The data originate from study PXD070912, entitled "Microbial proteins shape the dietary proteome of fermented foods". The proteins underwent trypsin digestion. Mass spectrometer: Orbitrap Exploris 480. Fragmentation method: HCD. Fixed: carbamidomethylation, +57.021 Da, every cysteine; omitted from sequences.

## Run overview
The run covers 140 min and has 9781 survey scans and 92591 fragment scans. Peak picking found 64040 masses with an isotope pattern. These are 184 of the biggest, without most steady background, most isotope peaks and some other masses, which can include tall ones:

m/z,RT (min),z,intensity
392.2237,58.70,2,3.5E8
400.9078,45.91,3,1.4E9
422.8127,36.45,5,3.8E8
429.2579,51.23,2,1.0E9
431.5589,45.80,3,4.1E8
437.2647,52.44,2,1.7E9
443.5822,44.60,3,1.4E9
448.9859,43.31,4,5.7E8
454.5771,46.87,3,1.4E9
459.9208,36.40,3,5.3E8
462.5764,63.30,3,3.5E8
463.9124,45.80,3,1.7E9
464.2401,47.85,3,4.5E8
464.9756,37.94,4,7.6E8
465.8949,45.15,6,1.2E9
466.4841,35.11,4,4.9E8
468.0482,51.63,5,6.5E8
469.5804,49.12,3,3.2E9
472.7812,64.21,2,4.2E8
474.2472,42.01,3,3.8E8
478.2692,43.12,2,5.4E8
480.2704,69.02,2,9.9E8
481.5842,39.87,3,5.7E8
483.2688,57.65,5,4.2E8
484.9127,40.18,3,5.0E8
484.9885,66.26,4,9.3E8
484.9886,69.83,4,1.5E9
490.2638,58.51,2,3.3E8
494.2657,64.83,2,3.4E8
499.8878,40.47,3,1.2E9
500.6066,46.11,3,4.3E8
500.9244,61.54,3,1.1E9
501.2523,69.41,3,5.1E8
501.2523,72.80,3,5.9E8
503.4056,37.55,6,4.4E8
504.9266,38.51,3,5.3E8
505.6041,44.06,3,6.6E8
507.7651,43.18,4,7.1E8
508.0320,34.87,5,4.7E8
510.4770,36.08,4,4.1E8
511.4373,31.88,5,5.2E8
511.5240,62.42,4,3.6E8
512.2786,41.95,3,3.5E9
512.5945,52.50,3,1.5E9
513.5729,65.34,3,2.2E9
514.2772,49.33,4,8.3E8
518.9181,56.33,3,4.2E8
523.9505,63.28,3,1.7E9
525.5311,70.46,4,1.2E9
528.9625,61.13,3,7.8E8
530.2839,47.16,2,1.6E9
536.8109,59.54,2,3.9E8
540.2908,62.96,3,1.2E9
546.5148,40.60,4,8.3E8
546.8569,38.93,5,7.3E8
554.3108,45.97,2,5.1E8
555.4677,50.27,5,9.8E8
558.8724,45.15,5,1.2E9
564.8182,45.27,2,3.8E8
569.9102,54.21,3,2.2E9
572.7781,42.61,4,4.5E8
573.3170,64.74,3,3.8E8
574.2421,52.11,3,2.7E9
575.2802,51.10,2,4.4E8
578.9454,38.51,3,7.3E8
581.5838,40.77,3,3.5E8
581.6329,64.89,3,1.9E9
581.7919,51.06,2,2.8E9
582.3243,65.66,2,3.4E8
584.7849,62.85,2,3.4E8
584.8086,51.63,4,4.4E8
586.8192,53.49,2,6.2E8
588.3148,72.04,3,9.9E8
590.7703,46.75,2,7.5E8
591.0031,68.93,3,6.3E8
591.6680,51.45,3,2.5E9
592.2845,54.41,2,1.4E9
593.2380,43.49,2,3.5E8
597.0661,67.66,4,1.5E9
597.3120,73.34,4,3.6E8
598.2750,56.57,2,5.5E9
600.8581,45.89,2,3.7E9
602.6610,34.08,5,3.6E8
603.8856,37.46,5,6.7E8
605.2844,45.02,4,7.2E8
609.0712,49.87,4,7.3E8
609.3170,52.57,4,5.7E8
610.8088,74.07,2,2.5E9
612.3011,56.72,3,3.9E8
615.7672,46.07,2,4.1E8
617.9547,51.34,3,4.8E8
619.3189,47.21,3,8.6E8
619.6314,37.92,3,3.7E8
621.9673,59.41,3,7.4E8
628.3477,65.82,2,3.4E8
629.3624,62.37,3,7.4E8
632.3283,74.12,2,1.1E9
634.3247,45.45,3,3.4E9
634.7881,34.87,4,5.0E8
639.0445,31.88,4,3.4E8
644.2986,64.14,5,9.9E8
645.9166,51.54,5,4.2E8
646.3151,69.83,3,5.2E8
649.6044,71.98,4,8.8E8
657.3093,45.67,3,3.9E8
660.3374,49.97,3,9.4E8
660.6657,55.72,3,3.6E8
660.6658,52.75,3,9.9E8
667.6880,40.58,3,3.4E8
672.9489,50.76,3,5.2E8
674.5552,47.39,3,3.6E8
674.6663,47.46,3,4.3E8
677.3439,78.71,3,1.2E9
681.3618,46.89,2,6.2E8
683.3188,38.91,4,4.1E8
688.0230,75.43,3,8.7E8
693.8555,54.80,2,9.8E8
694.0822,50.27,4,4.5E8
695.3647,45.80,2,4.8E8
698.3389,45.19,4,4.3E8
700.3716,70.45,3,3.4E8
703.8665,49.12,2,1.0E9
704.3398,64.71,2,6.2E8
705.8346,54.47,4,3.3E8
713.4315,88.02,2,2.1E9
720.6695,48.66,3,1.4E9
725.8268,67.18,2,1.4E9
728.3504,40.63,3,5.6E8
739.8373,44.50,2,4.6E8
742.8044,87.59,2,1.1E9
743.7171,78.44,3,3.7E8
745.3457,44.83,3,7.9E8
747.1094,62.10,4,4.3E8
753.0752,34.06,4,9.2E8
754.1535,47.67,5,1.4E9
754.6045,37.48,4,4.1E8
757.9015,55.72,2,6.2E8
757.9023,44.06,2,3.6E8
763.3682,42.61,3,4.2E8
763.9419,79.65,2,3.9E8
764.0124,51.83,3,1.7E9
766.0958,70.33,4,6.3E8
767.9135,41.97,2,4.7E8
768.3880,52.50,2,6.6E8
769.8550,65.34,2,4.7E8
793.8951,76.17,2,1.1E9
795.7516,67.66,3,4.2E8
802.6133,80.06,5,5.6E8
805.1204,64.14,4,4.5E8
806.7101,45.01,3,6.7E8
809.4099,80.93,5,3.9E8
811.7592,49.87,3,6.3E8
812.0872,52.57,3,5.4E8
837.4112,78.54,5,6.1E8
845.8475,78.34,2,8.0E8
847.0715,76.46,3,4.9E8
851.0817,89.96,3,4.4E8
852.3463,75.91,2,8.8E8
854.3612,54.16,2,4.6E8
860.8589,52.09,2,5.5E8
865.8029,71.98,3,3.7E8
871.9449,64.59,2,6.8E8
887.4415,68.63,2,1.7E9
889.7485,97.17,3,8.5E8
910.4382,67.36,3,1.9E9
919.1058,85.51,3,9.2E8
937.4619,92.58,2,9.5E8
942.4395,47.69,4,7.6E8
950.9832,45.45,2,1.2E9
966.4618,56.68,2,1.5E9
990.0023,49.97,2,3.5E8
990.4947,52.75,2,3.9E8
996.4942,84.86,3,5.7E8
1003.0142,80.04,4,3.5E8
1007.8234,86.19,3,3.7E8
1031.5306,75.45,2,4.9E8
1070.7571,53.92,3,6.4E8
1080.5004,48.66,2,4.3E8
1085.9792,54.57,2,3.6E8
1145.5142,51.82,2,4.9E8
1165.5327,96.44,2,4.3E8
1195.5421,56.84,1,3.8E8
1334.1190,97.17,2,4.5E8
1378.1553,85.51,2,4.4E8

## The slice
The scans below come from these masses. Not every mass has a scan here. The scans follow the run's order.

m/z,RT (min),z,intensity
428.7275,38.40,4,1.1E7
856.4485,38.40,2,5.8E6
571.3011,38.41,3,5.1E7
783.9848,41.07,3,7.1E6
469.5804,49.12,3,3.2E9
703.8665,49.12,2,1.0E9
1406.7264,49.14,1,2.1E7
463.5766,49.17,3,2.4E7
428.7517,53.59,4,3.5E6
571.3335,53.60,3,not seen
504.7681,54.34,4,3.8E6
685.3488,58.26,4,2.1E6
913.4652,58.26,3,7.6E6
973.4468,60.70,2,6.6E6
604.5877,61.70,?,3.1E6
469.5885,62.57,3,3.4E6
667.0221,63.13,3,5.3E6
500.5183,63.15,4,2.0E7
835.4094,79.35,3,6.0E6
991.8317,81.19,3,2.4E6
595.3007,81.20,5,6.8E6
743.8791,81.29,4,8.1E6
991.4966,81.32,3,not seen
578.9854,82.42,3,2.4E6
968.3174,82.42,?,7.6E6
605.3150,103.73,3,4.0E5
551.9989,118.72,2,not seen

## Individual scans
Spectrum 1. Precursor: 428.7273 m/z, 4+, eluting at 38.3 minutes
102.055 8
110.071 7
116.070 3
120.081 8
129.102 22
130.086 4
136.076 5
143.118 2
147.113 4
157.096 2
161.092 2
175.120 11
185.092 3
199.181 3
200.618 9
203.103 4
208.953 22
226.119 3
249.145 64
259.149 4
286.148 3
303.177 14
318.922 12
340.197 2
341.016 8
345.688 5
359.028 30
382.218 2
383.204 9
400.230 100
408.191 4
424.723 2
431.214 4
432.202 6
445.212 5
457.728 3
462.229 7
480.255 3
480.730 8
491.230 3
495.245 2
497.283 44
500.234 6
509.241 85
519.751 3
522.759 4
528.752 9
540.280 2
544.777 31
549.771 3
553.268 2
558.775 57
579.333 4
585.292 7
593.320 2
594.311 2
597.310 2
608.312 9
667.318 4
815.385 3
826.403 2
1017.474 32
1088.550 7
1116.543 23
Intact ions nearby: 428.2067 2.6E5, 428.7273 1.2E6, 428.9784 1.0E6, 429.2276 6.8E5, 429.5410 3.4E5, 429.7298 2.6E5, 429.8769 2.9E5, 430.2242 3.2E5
Assigned peaks: 102.055 immonium E, 110.071 immonium H, 129.102 int. GV-CO, 136.076 immonium Y, 157.096 int. GV, 175.120 y1, 185.092 b2-H2O, 200.618 y4^2, 203.103 b2, 226.119 int. PGA, 249.145 y5^2, 286.148 y3-NH3, 303.177 y3, 382.218 y4-H2O, 383.204 y4-NH3, 400.230 y4, 445.212 b7^2, 480.255 y5-NH3, 480.730 b8^2, 497.283 y5, 500.234 b9-H2O^2, 509.241 b9^2, 549.771 b10-H2O^2, 558.775 b10^2, 597.310 b5, 608.312 b11^2, 1017.474 b9, 1088.550 a10, 1116.543 b10
Possible identities:
1) TTTHRYEAGVVPPGAR | high, 99%

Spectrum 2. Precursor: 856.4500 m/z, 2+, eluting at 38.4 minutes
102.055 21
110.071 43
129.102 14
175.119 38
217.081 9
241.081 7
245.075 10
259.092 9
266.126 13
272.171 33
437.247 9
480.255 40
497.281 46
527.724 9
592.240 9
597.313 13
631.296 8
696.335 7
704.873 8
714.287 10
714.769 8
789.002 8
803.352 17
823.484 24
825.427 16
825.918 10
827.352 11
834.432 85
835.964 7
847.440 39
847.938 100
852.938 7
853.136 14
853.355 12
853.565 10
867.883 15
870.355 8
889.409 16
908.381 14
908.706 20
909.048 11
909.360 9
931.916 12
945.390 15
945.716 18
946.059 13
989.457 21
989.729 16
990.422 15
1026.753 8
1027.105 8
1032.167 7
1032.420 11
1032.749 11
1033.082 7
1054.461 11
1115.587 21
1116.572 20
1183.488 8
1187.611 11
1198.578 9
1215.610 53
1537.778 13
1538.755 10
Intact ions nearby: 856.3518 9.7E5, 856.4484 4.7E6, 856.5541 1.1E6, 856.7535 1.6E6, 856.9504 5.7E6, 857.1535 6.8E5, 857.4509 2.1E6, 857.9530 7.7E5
The same neutral mass as scan 1, in a different charge state and at about the same time. Shared peaks include scan 1's b5, y1 and y5.
Assigned peaks: 102.055 immonium E, 110.071 immonium H, 175.119 y1, 480.255 y5-NH3, 497.281 y5, 597.313 b5, 704.873 y13^2, 823.484 y9, 847.440 precursor-H2O^2, 847.938 precursor-NH3^2, 889.409 b7, 1115.587 y11, 1187.611 a11, 1198.578 b11-NH3, 1215.610 b11, 1537.778 b15
Possible identities:
1) TTTHRYEAGVVPPGAR | medium, 75%
2) none of these | very low, 25%

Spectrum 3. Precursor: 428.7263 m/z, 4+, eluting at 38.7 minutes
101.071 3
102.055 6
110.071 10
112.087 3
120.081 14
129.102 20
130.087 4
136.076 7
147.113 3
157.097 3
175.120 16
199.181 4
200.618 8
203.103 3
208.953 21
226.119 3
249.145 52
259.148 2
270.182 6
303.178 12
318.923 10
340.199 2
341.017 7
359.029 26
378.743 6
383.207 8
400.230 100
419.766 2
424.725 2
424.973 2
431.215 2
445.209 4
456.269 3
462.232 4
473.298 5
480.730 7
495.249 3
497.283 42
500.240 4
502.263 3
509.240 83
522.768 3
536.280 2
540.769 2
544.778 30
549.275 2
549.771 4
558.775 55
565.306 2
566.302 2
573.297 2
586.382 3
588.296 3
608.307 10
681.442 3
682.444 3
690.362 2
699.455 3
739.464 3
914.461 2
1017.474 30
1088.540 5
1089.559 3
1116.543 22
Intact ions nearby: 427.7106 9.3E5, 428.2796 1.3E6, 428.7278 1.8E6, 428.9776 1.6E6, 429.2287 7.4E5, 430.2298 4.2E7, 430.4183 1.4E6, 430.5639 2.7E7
The same precursor as scan 1 and at about the same time. Recurring here: scan 1's b10^2, b11^2, y1, y3, y4, y4^2, y5 and y5^2.
Assigned peaks: 102.055 immonium E, 110.071 immonium H, 112.087 immonium R-NH3, 129.102 int. GV-CO, 136.076 immonium Y, 157.097 int. GV, 175.120 y1, 200.618 y4^2, 203.103 b2, 226.119 int. PGA, 249.145 y5^2, 303.178 y3, 383.207 y4-NH3, 400.230 y4, 445.209 b7^2, 480.730 b8^2, 497.283 y5, 500.240 b9-H2O^2, 509.240 b9^2, 549.771 b10-H2O^2, 558.775 b10^2, 608.307 b11^2, 1017.474 b9, 1088.540 a10, 1116.543 b10
Possible identities:
1) TTTHRYEAGVVPPGAR | high, 99%

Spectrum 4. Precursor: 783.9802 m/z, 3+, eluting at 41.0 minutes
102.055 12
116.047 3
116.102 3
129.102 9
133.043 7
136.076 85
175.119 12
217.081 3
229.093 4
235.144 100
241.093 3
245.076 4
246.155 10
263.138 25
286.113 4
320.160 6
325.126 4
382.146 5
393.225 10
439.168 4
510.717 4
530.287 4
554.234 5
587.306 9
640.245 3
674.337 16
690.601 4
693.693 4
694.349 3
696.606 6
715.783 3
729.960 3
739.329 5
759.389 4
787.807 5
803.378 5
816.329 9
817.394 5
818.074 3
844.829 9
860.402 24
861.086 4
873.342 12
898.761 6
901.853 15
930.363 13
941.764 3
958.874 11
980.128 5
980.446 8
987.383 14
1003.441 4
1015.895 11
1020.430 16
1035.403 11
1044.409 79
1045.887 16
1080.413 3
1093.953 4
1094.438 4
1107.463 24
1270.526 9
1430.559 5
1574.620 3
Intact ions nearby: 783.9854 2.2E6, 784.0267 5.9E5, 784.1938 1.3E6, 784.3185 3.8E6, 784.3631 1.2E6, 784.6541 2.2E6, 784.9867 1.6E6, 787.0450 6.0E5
Assigned peaks: 102.055 immonium E, 133.043 immonium C(cam), 136.076 immonium Y, 175.119 y1, 217.081 int. ES, 229.093 int. GGGG, 235.144 a2, 246.155 y2, 263.138 b2, 320.160 b3, 393.225 y3, 510.717 y9^2, 530.287 y4, 554.234 y10^2, 587.306 y5, 674.337 y6, 696.606 y23^3, 715.783 y12^2, 787.807 y14^2, 803.378 y7, 844.829 y16^2, 860.402 y8, 873.342 y17^2, 901.853 y18^2, 930.363 y19^2, 958.874 y20^2, 987.383 y21^2, 1015.895 y22^2, 1020.430 y9, 1035.403 y23-H2O^2, 1044.409 y23^2, 1080.413 b14, 1107.463 y10, 1270.526 y11, 1430.559 y12, 1574.620 y14
Possible identities:
1) YVGGGGGGGGGGSCYSCGESGHFAR | high, 99%

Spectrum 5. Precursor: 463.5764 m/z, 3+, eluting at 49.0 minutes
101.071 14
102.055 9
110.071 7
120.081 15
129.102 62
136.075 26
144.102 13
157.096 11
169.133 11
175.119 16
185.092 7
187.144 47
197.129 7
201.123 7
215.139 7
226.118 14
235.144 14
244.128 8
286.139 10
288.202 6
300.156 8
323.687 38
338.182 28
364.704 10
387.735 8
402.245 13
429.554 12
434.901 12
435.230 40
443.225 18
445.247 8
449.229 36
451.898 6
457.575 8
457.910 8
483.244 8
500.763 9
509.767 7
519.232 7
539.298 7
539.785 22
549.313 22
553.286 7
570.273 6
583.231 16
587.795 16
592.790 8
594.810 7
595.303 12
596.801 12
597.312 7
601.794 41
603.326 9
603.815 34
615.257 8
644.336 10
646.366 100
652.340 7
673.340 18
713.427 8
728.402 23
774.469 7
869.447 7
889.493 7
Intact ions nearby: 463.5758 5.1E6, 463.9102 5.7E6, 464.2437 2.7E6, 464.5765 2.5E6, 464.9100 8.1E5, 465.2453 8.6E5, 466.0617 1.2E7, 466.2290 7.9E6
Assigned peaks: no assignments
Possible identities: none found

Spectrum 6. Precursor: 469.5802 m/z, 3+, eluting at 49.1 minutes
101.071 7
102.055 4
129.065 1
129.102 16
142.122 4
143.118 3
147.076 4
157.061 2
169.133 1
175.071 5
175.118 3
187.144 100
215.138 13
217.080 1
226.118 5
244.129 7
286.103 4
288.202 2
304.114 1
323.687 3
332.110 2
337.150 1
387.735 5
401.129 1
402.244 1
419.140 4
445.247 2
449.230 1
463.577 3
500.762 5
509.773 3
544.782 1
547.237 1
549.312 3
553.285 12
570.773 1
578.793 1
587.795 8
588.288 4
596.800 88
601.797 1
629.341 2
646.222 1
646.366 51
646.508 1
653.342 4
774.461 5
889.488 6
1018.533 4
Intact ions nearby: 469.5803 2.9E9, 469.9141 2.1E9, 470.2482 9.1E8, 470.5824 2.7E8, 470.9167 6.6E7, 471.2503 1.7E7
Assigned peaks: 102.055 immonium E, 147.076 int. SS-CO, 157.061 int. SS-H2O, 175.071 int. SS, 175.118 y1, 187.144 a2, 215.138 b2, 217.080 int. SE, 244.129 int. DK, 286.103 int. SSE-H2O, 288.202 y2, 304.114 int. SSE, 323.687 y5^2, 332.110 int. SED, 387.735 y6^2, 402.244 y3, 419.140 int. SSED, 445.247 y7^2, 463.577 precursor-H2O^3, 500.762 y8-H2O^2, 509.773 y8^2, 549.312 y4, 553.285 y9^2, 587.795 y10-H2O^2, 588.288 y10-NH3^2, 596.800 y10^2, 629.341 y5-NH3, 646.366 y5, 653.342 y11^2, 774.461 y6, 889.488 y7, 1018.533 y8
Possible identities:
1) TISSEDKPFNLR | high, 99%

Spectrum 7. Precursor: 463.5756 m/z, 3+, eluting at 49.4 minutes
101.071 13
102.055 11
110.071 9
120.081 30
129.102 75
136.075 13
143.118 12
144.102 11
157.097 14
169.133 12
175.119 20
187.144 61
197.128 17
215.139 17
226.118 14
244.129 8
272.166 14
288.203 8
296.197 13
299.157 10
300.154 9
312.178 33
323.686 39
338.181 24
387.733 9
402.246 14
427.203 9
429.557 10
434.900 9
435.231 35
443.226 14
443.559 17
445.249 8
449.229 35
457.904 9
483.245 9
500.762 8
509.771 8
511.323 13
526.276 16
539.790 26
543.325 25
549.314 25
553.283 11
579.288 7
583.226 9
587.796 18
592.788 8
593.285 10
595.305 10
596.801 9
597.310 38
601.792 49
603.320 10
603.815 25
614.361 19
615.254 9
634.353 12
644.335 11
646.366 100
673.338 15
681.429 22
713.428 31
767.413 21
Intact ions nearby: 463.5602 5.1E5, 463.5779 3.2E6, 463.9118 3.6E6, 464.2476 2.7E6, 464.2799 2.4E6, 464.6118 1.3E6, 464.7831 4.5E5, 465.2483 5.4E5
Against scan 6, this peptide measures about 18.01 Da lighter. Shared peaks include that scan's y3, y4, y5, y5^2, y6^2, y7^2, y8^2 and y9^2. Moved by the same mass, divided by the ion's charge: that scan's y10^2 to 587.796, y11^2 to 644.335.
Assigned peaks: 102.055 immonium E, 120.081 immonium F, 175.119 y1, 187.144 a2, 197.128 b2-H2O, 215.139 b2, 288.203 y2, 323.686 y5^2, 387.733 y6^2, 402.246 y3, 445.249 y7^2, 457.904 precursor-NH3^3, 500.762 y8-H2O^2, 509.771 y8^2, 549.314 y4, 553.283 y9^2, 579.288 y10-NH3^2, 587.796 y10^2, 644.335 y11^2, 646.366 y5
Possible identities:
1) TIS(-18.01)SEDKPFNLR | medium, 75%
2) TISS(-18.01)EDKPFNLR | very low, 5%
3) TISSE(-18.01)DKPFNLR | very low, 5%
4) none of these | very low, 15%

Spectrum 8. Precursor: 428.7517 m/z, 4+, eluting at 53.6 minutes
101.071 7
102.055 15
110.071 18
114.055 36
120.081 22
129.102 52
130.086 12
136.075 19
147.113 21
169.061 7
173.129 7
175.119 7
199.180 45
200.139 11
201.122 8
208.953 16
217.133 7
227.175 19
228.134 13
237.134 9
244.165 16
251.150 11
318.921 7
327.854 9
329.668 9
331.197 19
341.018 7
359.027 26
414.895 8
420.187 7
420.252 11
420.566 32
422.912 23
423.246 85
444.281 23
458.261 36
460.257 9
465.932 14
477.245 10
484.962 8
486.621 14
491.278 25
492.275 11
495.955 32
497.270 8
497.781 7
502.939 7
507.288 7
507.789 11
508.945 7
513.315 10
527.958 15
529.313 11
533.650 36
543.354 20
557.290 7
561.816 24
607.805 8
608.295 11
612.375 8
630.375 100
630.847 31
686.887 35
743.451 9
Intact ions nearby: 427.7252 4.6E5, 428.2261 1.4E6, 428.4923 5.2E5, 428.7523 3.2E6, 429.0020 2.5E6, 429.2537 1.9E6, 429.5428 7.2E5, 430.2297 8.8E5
Assigned peaks: 110.071 immonium H, 114.055 b1, 120.081 immonium F, 129.102 y1-H2O, 130.086 y1-NH3, 147.113 y1, 331.197 int. TKT, 420.566 y11^3, 458.261 y12^3, 495.955 y13^3, 533.650 y14^3, 561.816 y10^2, 686.887 y12^2
Possible identities:
1) (+42.01)-ALILHATKTNKNAFK | high, 98%

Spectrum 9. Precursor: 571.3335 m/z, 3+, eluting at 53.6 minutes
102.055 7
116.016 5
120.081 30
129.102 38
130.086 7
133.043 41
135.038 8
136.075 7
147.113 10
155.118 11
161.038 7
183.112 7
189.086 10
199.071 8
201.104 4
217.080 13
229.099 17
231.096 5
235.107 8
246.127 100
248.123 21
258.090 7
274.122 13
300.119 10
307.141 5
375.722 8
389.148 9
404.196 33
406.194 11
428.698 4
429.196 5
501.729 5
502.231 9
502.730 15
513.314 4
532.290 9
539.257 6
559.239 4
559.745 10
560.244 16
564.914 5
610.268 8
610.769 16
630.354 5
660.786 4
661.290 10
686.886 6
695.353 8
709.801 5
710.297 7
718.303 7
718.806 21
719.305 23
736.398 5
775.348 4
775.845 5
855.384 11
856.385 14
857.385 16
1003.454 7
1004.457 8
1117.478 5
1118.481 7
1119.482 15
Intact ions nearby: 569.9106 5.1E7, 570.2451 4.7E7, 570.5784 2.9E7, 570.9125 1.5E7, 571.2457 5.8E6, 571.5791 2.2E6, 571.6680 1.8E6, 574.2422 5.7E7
Assigned peaks: 120.081 immonium F, 129.102 y1-H2O, 130.086 y1-NH3, 147.113 y1, 183.112 y3^2, 630.354 y11^2, 686.886 y12^2
Possible identities:
1) (+42.01)-ALILHATKTNKNAFK | fairly high, 85%
2) none of these | very low, 15%
Likely also present: CLDTTDFCYKPCK (3+, m/z 569.91): 274.122 b2, 307.141 y2, 389.148 b3, 404.196 y3, 532.290 y4, 695.353 y5, 855.384 y6, 1117.478 y8

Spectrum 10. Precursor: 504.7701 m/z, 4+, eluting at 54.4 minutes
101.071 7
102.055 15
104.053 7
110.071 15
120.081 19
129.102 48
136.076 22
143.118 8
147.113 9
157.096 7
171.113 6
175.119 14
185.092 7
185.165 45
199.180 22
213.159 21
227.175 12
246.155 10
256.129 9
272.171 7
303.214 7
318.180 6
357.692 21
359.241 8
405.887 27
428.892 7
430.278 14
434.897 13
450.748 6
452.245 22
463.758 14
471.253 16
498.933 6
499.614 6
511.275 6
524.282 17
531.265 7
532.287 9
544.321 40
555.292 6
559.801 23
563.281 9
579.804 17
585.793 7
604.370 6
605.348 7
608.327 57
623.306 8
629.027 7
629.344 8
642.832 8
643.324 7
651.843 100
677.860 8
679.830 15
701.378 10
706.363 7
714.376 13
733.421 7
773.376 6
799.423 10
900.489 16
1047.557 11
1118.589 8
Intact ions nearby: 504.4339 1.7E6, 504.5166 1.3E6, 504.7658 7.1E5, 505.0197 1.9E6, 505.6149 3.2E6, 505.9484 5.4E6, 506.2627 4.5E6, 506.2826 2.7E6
Assigned peaks: 104.053 immonium M, 110.071 immonium H, 136.076 immonium Y, 175.119 y1, 199.180 a2, 227.175 b2, 246.155 y2, 359.241 y3, 430.278 y4, 544.321 y5, 563.281 y14^3, 679.830 b11^2
Possible identities:
1) LLTPHYRDTM(+15.99)NINALAR as its M+1 isotope | fairly high, 90%
2) LLTP(+15.99)HYRDTMNINALAR as its M+1 isotope | very low, 5%

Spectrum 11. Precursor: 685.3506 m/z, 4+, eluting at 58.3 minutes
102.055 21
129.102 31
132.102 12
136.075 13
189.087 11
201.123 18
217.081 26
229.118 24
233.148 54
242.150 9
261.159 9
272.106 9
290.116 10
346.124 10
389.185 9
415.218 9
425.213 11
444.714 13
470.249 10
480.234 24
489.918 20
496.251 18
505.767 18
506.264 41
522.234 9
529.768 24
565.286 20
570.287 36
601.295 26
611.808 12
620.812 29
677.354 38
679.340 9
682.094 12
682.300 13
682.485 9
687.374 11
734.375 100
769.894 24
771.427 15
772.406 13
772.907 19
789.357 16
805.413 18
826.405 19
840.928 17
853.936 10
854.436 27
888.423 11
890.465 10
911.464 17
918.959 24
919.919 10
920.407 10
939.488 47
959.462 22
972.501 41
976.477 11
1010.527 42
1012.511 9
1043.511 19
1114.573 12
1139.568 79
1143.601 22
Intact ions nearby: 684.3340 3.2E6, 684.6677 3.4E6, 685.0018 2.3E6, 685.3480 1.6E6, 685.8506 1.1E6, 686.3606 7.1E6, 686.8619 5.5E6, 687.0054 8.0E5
Assigned peaks: 102.055 immonium E, 129.102 y1-H2O, 242.150 int. AAV, 272.106 b3-H2O, 290.116 b3, 389.185 b4, 425.213 int. PAGGAA, 489.918 y16^3, 734.375 y16^2, 769.894 y17^2, 789.357 b10, 805.413 y18^2, 840.928 y19^2, 888.423 b11, 890.465 y20^2, 959.462 b12, 972.501 y9, 1114.573 y11
Possible identities:
1) MSAVSGGGAAVAVAAAPAGGAAAPAAEAKEEK | fairly high, 90%

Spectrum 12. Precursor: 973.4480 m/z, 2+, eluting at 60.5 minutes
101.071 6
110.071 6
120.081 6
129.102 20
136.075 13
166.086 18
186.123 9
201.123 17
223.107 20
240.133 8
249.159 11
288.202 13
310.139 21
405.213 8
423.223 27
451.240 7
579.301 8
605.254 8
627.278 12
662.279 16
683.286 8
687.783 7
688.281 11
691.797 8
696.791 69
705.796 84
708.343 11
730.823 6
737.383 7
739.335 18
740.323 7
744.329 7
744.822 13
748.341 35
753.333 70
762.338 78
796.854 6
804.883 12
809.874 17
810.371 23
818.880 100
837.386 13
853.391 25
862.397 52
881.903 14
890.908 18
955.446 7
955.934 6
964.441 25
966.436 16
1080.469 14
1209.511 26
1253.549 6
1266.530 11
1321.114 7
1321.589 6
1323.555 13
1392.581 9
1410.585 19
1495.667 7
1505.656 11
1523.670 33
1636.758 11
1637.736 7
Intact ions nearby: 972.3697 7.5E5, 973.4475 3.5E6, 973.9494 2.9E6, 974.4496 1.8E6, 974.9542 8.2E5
Assigned peaks: 101.071 immonium Q, 110.071 immonium H, 120.081 immonium F, 166.086 y1, 186.123 b2, 201.123 int. SI, 223.107 y2, 310.139 y3, 405.213 y4-H2O, 423.223 y4, 451.240 b4, 579.301 b5, 605.254 b10^2, 662.279 b12^2, 696.791 b13-H2O^2, 705.796 b13^2, 708.343 b6, 737.383 y8, 753.333 b14-H2O^2, 762.338 b14^2, 809.874 b15-H2O^2, 810.371 b15-NH3^2, 818.880 b15^2, 837.386 b7, 853.391 b16-H2O^2, 862.397 b16^2, 881.903 b17-H2O^2, 890.908 b17^2, 964.441 precursor-H2O^2, 1080.469 b9, 1209.511 b10, 1266.530 b11, 1323.555 b12, 1392.581 b13-H2O, 1410.585 b13, 1495.667 a14, 1505.656 b14-H2O, 1523.670 b14, 1636.758 b15
Possible identities:
1) GKHQQEEENEGGSILSGF | high, 99%

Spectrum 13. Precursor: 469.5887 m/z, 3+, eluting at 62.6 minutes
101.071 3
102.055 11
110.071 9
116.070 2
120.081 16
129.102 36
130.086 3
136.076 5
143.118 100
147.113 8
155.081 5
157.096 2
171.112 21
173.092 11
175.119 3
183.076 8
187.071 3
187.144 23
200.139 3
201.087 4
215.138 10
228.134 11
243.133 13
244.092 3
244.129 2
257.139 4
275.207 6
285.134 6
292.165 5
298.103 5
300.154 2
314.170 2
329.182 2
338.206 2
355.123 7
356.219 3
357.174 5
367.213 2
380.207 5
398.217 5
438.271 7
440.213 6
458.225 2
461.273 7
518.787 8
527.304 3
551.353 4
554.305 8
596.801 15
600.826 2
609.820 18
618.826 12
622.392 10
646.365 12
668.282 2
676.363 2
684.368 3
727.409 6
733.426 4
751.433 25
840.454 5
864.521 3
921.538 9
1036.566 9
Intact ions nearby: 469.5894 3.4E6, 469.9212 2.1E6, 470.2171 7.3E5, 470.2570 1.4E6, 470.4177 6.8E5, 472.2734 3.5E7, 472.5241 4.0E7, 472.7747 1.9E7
Assigned peaks: 102.055 immonium E, 129.102 y1-H2O, 130.086 y1-NH3, 136.076 immonium Y, 143.118 a2, 147.113 y1, 171.112 b2, 173.092 int. EA-CO, 183.076 int. EA-H2O, 187.071 int. AD, 201.087 int. EA, 215.138 int. IE-CO, 243.133 int. IE, 244.092 int. ADG, 275.207 y2, 292.165 int. YK, 300.154 b3, 314.170 int. IEA, 357.174 int. ADGI, 367.213 y6-H2O^2, 438.271 y3, 461.273 y8^2, 518.787 y9^2, 551.353 y4, 554.305 y10^2, 609.820 y11-H2O^2, 618.826 y11^2, 622.392 y5, 733.426 y6-H2O, 751.433 y6, 864.521 y7, 921.538 y8, 1036.566 y9
Possible identities:
1) GIEADGIEALYKK | high, 99%

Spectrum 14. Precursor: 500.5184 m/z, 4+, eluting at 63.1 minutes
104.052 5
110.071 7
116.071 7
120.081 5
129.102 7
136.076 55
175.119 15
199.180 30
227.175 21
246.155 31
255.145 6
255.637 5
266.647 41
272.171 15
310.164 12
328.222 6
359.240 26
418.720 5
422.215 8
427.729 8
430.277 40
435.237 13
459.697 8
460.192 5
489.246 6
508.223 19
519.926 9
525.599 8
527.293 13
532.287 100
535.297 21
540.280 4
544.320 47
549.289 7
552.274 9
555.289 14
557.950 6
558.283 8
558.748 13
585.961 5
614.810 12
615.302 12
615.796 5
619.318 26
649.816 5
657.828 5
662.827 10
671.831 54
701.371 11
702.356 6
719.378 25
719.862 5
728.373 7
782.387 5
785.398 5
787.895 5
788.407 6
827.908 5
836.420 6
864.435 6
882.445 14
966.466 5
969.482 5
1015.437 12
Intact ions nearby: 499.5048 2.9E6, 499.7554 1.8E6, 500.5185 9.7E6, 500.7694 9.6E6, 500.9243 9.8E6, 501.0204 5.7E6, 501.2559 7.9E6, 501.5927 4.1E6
Assigned peaks: 104.052 immonium M, 110.071 immonium H, 136.076 immonium Y, 175.119 y1, 199.180 a2, 227.175 b2, 246.155 y2, 328.222 b3, 359.240 y3, 430.277 y4, 525.599 y13^3, 527.293 y5-NH3, 540.280 b9-H2O^2, 544.320 y5, 549.289 b9^2, 557.950 y14^3, 558.283 y14^3 iso1, 614.810 b10^2, 662.827 b11-H2O^2, 671.831 b11^2, 719.862 b12-NH3^2, 728.373 b12^2, 785.398 b13^2, 787.895 y13^2, 827.908 y14-NH3^2, 836.420 y14^2
Possible identities:
1) LLTPHYRDTMNINALAR | high, 99%
Likely also present: NGLHLPSYSPYPR (3+, m/z 500.92): 272.171 y2, 422.215 b4, 435.237 y3, 532.287 y4, 535.297 b5, 619.318 y5, 719.378 b7, 782.387 y6, 882.445 b8, 966.466 y8, 969.482 b9

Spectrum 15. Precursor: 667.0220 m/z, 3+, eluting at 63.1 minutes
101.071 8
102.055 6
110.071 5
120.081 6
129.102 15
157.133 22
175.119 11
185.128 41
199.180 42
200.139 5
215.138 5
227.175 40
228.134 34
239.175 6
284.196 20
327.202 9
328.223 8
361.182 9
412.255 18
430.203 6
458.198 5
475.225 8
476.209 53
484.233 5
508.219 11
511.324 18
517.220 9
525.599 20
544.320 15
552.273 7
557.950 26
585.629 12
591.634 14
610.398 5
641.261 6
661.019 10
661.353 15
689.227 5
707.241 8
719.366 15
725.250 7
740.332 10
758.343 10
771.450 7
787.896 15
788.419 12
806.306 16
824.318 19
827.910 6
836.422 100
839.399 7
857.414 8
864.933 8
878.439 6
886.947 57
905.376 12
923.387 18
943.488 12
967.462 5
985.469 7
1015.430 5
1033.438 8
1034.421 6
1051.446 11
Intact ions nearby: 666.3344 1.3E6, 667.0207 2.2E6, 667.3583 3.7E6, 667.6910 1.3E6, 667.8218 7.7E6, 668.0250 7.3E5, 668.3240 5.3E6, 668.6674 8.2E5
Same neutral mass as scan 14, at another charge and at about the same time. Shared peaks include that scan's b2, b3, y1, y5, y13^2, y14^2 and y14^3.
Assigned peaks: 110.071 immonium H, 175.119 y1, 199.180 a2, 227.175 b2, 328.223 b3, 412.255 int. INAL, 544.320 y5, 557.950 y14^3, 591.634 y15^3, 661.019 precursor-H2O^3, 661.353 precursor-NH3^3, 719.366 y12^2, 771.450 y7, 787.896 y13^2, 827.910 y14-NH3^2, 836.422 y14^2, 878.439 y15-NH3^2, 886.947 y15^2, 943.488 y16^2
Possible identities:
1) LLTPHYRDTMNINALAR | high, 99%

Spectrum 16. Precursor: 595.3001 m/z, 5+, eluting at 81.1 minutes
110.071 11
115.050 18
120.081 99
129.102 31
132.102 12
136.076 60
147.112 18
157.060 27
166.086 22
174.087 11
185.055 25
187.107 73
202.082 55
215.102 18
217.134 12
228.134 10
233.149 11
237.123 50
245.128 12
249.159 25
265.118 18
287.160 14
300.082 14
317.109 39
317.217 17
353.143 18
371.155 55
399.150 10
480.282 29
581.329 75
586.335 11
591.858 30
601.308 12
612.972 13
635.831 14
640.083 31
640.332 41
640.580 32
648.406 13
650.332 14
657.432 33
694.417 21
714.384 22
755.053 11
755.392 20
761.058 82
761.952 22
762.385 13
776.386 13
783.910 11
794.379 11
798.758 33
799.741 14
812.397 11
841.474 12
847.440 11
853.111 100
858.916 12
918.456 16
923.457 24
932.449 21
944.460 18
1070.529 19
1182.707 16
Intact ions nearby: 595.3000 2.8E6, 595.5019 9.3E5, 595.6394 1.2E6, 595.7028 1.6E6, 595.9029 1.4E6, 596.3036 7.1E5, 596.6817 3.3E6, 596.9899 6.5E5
Assigned peaks: 110.071 immonium H, 120.081 immonium F, 129.102 y1-H2O, 136.076 immonium Y, 147.112 y1, 174.087 a2, 185.055 b2-NH3, 187.107 int. DV-CO, 202.082 b2, 215.102 int. DV, 237.123 int. TY-CO, 265.118 int. TY, 300.082 b3-NH3, 317.109 b3, 317.217 y3, 399.150 b4-NH3, 480.282 y4, 581.329 y5, 694.417 y6, 761.058 y20^3, 798.758 y21^3, 841.474 y7, 853.111 y22^3
Possible identities:
1) SNDVYLPRDEAFGHLKSSDFLTYGLK | fairly high, 90%

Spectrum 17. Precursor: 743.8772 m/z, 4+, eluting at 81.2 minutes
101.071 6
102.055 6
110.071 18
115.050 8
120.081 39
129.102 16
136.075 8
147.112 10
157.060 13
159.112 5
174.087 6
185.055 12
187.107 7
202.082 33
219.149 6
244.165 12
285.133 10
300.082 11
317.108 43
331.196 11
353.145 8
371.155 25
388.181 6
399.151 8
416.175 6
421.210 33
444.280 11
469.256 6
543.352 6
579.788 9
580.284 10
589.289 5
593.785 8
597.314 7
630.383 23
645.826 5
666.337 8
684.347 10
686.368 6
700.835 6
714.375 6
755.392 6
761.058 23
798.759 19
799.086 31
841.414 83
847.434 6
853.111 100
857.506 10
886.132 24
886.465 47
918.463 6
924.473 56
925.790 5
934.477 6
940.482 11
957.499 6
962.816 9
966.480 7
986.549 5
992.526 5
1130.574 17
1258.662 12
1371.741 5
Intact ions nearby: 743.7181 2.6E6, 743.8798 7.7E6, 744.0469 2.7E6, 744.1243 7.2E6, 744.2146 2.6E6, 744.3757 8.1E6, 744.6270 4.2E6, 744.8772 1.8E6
The same neutral mass as scan 16, at another charge and at about the same time. Recurring here: scan 16's b2, b3, y1, y20^3, y21^3 and y22^3.
Assigned peaks: 102.055 immonium E, 110.071 immonium H, 120.081 immonium F, 129.102 y1-H2O, 136.075 immonium Y, 147.112 y1, 159.112 y3^2, 174.087 a2, 185.055 b2-NH3, 202.082 b2, 300.082 b3-NH3, 317.108 b3, 388.181 a4, 399.151 b4-NH3, 416.175 b4, 686.368 y12^2, 761.058 y20^3, 798.759 y21^3, 799.086 y21^3 iso1, 853.111 y22^3, 886.132 y23^3, 886.465 y23^3 iso1, 924.473 y24^3, 1130.574 y10, 1258.662 y11, 1371.741 y12
Possible identities:
1) SNDVYLPRDEAFGHLKSSDFLTYGLK | fairly high, 90%

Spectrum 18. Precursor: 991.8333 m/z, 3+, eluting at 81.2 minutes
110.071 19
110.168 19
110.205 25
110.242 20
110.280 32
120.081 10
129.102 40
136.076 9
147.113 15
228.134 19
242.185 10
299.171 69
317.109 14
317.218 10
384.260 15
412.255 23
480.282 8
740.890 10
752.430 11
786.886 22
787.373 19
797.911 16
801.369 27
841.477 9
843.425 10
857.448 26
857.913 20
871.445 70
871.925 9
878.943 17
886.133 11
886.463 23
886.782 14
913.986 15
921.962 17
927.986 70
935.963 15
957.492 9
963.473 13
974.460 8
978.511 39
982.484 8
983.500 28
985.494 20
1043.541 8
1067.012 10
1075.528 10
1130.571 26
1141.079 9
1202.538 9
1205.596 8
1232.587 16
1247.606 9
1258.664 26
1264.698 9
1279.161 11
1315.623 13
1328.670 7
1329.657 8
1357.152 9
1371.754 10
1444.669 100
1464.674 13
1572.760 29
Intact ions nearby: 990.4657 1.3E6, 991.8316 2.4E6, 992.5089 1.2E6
Assigned peaks: 110.071 immonium H, 120.081 immonium F, 129.102 y1-H2O, 136.076 immonium Y, 147.113 y1, 242.185 y2-H2O, 317.109 b3, 317.218 y3, 480.282 y4, 801.369 b14^2, 841.477 y7, 857.913 b15^2, 886.133 y23^3, 886.463 y23^3 iso1, 921.962 b16^2, 985.494 precursor-H2O^3, 1043.541 y9, 1130.571 y10, 1141.079 y20^2, 1258.664 y11, 1279.161 y22^2, 1357.152 b24^2, 1371.754 y12, 1464.674 b13
Possible identities:
1) SNDVYLPRDEAFGHLKSSDFLTYGLK as its M+1 isotope | high, 99%

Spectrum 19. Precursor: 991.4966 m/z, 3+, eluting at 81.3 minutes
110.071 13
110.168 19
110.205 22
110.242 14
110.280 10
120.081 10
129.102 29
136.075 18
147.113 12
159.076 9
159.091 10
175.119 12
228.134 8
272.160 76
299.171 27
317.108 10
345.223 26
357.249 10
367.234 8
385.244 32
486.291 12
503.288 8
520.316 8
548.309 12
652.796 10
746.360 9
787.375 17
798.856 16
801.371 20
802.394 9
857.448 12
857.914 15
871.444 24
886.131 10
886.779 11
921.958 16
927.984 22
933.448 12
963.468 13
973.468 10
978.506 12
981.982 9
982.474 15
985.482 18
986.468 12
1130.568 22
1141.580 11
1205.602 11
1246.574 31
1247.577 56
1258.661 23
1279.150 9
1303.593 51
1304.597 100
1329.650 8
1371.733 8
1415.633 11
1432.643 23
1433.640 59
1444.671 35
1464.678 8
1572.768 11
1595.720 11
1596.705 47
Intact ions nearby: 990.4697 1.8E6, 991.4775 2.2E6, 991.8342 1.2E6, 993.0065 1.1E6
The same neutral mass as scan 17, in a different charge state and at about the same time. Shared peaks include scan 17's b3, y1, y10, y11, y12 and y23^3.
Assigned peaks: 110.071 immonium H, 120.081 immonium F, 129.102 y1-H2O, 136.075 immonium Y, 147.113 y1, 317.108 b3, 801.371 b14^2, 857.914 b15^2, 886.131 y23^3, 921.958 b16^2, 985.482 precursor-H2O^3, 1130.568 y10, 1258.661 y11, 1279.150 y22^2, 1371.733 y12, 1464.678 b13
Possible identities:
1) SNDVYLPRDEAFGHLKSSDFLTYGLK | fairly high, 90%

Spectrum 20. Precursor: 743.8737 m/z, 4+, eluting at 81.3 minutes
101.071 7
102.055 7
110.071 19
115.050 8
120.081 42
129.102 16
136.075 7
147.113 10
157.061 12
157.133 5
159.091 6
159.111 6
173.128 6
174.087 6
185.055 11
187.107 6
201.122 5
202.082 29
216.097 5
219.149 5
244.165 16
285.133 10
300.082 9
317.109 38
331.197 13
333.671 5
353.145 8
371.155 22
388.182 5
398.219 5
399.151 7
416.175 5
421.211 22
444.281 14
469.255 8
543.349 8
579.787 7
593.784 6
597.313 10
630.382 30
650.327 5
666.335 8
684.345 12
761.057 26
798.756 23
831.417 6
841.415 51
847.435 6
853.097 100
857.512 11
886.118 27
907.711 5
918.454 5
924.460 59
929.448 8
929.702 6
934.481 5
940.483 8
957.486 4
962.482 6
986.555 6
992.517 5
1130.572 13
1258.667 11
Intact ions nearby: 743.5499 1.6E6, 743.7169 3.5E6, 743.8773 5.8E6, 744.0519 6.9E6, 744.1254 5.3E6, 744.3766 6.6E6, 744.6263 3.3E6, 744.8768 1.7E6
The same neutral mass as scan 16, at another charge and at about the same time. Shared peaks include scan 16's b2, b3, y1, y20^3, y21^3 and y22^3.
Assigned peaks: 102.055 immonium E, 110.071 immonium H, 120.081 immonium F, 129.102 y1-H2O, 136.075 immonium Y, 147.113 y1, 159.111 y3^2, 174.087 a2, 185.055 b2-NH3, 202.082 b2, 300.082 b3-NH3, 317.109 b3, 388.182 a4, 399.151 b4-NH3, 416.175 b4, 761.057 y20^3, 798.756 y21^3, 853.097 y22^3, 886.118 y23^3, 924.460 y24^3, 962.482 y25^3, 1130.572 y10, 1258.667 y11
Possible identities:
1) SNDVYLPRDEAFGHLKSSDFLTYGLK | fairly high, 90%

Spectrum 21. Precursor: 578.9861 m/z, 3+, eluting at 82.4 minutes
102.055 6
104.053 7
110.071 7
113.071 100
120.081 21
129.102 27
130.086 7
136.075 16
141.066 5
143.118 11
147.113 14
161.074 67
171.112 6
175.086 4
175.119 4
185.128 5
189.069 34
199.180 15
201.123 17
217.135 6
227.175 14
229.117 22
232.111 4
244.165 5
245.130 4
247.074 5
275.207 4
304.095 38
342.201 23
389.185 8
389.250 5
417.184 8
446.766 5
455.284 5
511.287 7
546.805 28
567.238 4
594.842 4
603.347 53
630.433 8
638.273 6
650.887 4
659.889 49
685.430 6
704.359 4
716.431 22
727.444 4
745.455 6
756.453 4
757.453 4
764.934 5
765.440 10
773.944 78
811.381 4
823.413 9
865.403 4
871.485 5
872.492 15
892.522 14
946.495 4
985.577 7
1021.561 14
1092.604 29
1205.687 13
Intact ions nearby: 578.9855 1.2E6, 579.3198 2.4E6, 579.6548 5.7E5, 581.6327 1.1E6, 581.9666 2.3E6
Assigned peaks: 102.055 immonium E, 104.053 immonium M, 120.081 immonium F, 129.102 y1-H2O, 130.086 y1-NH3, 147.113 y1, 161.074 a2, 185.128 int. LA, 189.069 b2, 199.180 int. LL-CO, 201.123 int. DL-CO, 227.175 int. LL, 229.117 int. DL, 247.074 int. MD, 275.207 y2, 304.095 b3, 342.201 int. DLL, 389.185 a4, 389.250 y3, 417.184 b4, 446.766 y7^2, 455.284 int. DLLL, 511.287 y8^2, 546.805 y9^2, 603.347 y10^2, 630.433 y5, 650.887 y11-H2O^2, 659.889 y11^2, 716.431 y12^2, 727.444 y6-H2O, 745.455 y6, 764.934 y13-H2O^2, 773.944 y13^2, 892.522 y7, 1021.561 y8, 1092.604 y9, 1205.687 y10
Possible identities:
1) GMDLLLAEFDKINKK | high, 99%

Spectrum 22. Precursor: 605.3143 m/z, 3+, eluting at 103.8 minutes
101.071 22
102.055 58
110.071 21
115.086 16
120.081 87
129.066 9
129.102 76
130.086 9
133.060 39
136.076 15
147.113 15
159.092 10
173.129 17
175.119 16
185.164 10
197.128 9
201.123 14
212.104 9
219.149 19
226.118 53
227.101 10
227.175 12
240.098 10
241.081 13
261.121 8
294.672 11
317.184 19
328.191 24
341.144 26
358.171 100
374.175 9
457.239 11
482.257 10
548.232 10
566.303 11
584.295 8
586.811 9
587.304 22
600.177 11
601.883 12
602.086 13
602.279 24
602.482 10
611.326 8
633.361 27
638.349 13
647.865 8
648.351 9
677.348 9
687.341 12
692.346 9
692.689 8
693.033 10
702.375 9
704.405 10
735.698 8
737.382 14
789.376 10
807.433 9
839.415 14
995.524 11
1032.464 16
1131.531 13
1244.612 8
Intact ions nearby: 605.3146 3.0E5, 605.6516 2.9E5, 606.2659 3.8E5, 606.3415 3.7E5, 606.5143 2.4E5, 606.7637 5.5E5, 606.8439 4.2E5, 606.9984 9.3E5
Assigned peaks: 101.071 immonium Q, 102.055 immonium E, 120.081 immonium F, 133.060 y1, 219.149 a2, 261.121 y2, 341.144 y3-NH3, 358.171 y3, 457.239 y4, 548.232 b5, 789.376 b7, 1032.464 b10, 1131.531 b11, 1244.612 b12
Possible identities:
1) VFDGELQEGGVLIVPQN | high, 99%

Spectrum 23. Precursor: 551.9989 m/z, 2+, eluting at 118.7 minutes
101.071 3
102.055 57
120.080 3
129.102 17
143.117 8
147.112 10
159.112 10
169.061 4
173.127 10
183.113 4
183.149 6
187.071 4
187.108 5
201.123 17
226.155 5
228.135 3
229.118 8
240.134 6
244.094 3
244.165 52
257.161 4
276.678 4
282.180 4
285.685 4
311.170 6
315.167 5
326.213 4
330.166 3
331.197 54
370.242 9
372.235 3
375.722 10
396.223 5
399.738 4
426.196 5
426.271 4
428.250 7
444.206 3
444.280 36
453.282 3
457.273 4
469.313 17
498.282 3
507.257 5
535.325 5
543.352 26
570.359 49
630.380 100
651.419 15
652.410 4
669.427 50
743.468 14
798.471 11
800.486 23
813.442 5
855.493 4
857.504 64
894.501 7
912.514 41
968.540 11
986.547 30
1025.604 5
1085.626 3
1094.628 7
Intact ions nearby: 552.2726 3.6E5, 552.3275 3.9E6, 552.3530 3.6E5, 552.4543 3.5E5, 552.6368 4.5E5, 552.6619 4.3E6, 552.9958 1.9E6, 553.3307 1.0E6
Assigned peaks: no assignments
Possible identities: unknown
Several fragments fit a peptide of similar m/z: KQIVTVEGGLSVISPK (3+, m/z 552.33): 147.112 y1, 244.165 y2, 257.161 b2, 331.197 y3, 370.242 b3, 444.280 y4, 469.313 b4, 543.352 y5, 570.359 b5, 630.380 y6, 669.427 b6, 743.468 y7, 798.471 b7, 800.486 y8, 855.493 b8, 857.504 y9, 912.514 b9, 986.547 y10, 1025.604 b10, 1085.626 y11

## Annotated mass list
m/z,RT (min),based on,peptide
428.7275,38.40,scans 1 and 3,TTTHRYEAGVVPPGAR
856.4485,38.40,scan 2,TTTHRYEAGVVPPGAR (uncertain)
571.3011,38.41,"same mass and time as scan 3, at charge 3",TTTHRYEAGVVPPGAR
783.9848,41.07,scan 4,YVGGGGGGGGGGSCYSCGESGHFAR
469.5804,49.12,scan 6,TISSEDKPFNLR
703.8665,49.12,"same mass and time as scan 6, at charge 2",TISSEDKPFNLR
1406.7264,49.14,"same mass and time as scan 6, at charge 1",TISSEDKPFNLR
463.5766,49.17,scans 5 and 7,TIS(-18.01)SEDKPFNLR (site uncertain)
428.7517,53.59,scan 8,(+42.01)-ALILHATKTNKNAFK
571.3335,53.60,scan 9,(+42.01)-ALILHATKTNKNAFK
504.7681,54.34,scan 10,LLTPHYRDTM(+15.99)NINALAR as its M+1 isotope (site uncertain)
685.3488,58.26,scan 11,MSAVSGGGAAVAVAAAPAGGAAAPAAEAKEEK
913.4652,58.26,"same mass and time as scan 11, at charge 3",MSAVSGGGAAVAVAAAPAGGAAAPAAEAKEEK
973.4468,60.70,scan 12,GKHQQEEENEGGSILSGF
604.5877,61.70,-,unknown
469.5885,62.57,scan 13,GIEADGIEALYKK
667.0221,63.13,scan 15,LLTPHYRDTMNINALAR
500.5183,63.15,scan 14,LLTPHYRDTMNINALAR
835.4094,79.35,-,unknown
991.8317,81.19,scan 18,SNDVYLPRDEAFGHLKSSDFLTYGLK as its M+1 isotope
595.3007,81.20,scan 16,SNDVYLPRDEAFGHLKSSDFLTYGLK
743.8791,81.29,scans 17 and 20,SNDVYLPRDEAFGHLKSSDFLTYGLK
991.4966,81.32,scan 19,SNDVYLPRDEAFGHLKSSDFLTYGLK
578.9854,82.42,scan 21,GMDLLLAEFDKINKK
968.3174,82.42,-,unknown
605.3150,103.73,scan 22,VFDGELQEGGVLIVPQN
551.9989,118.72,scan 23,unknown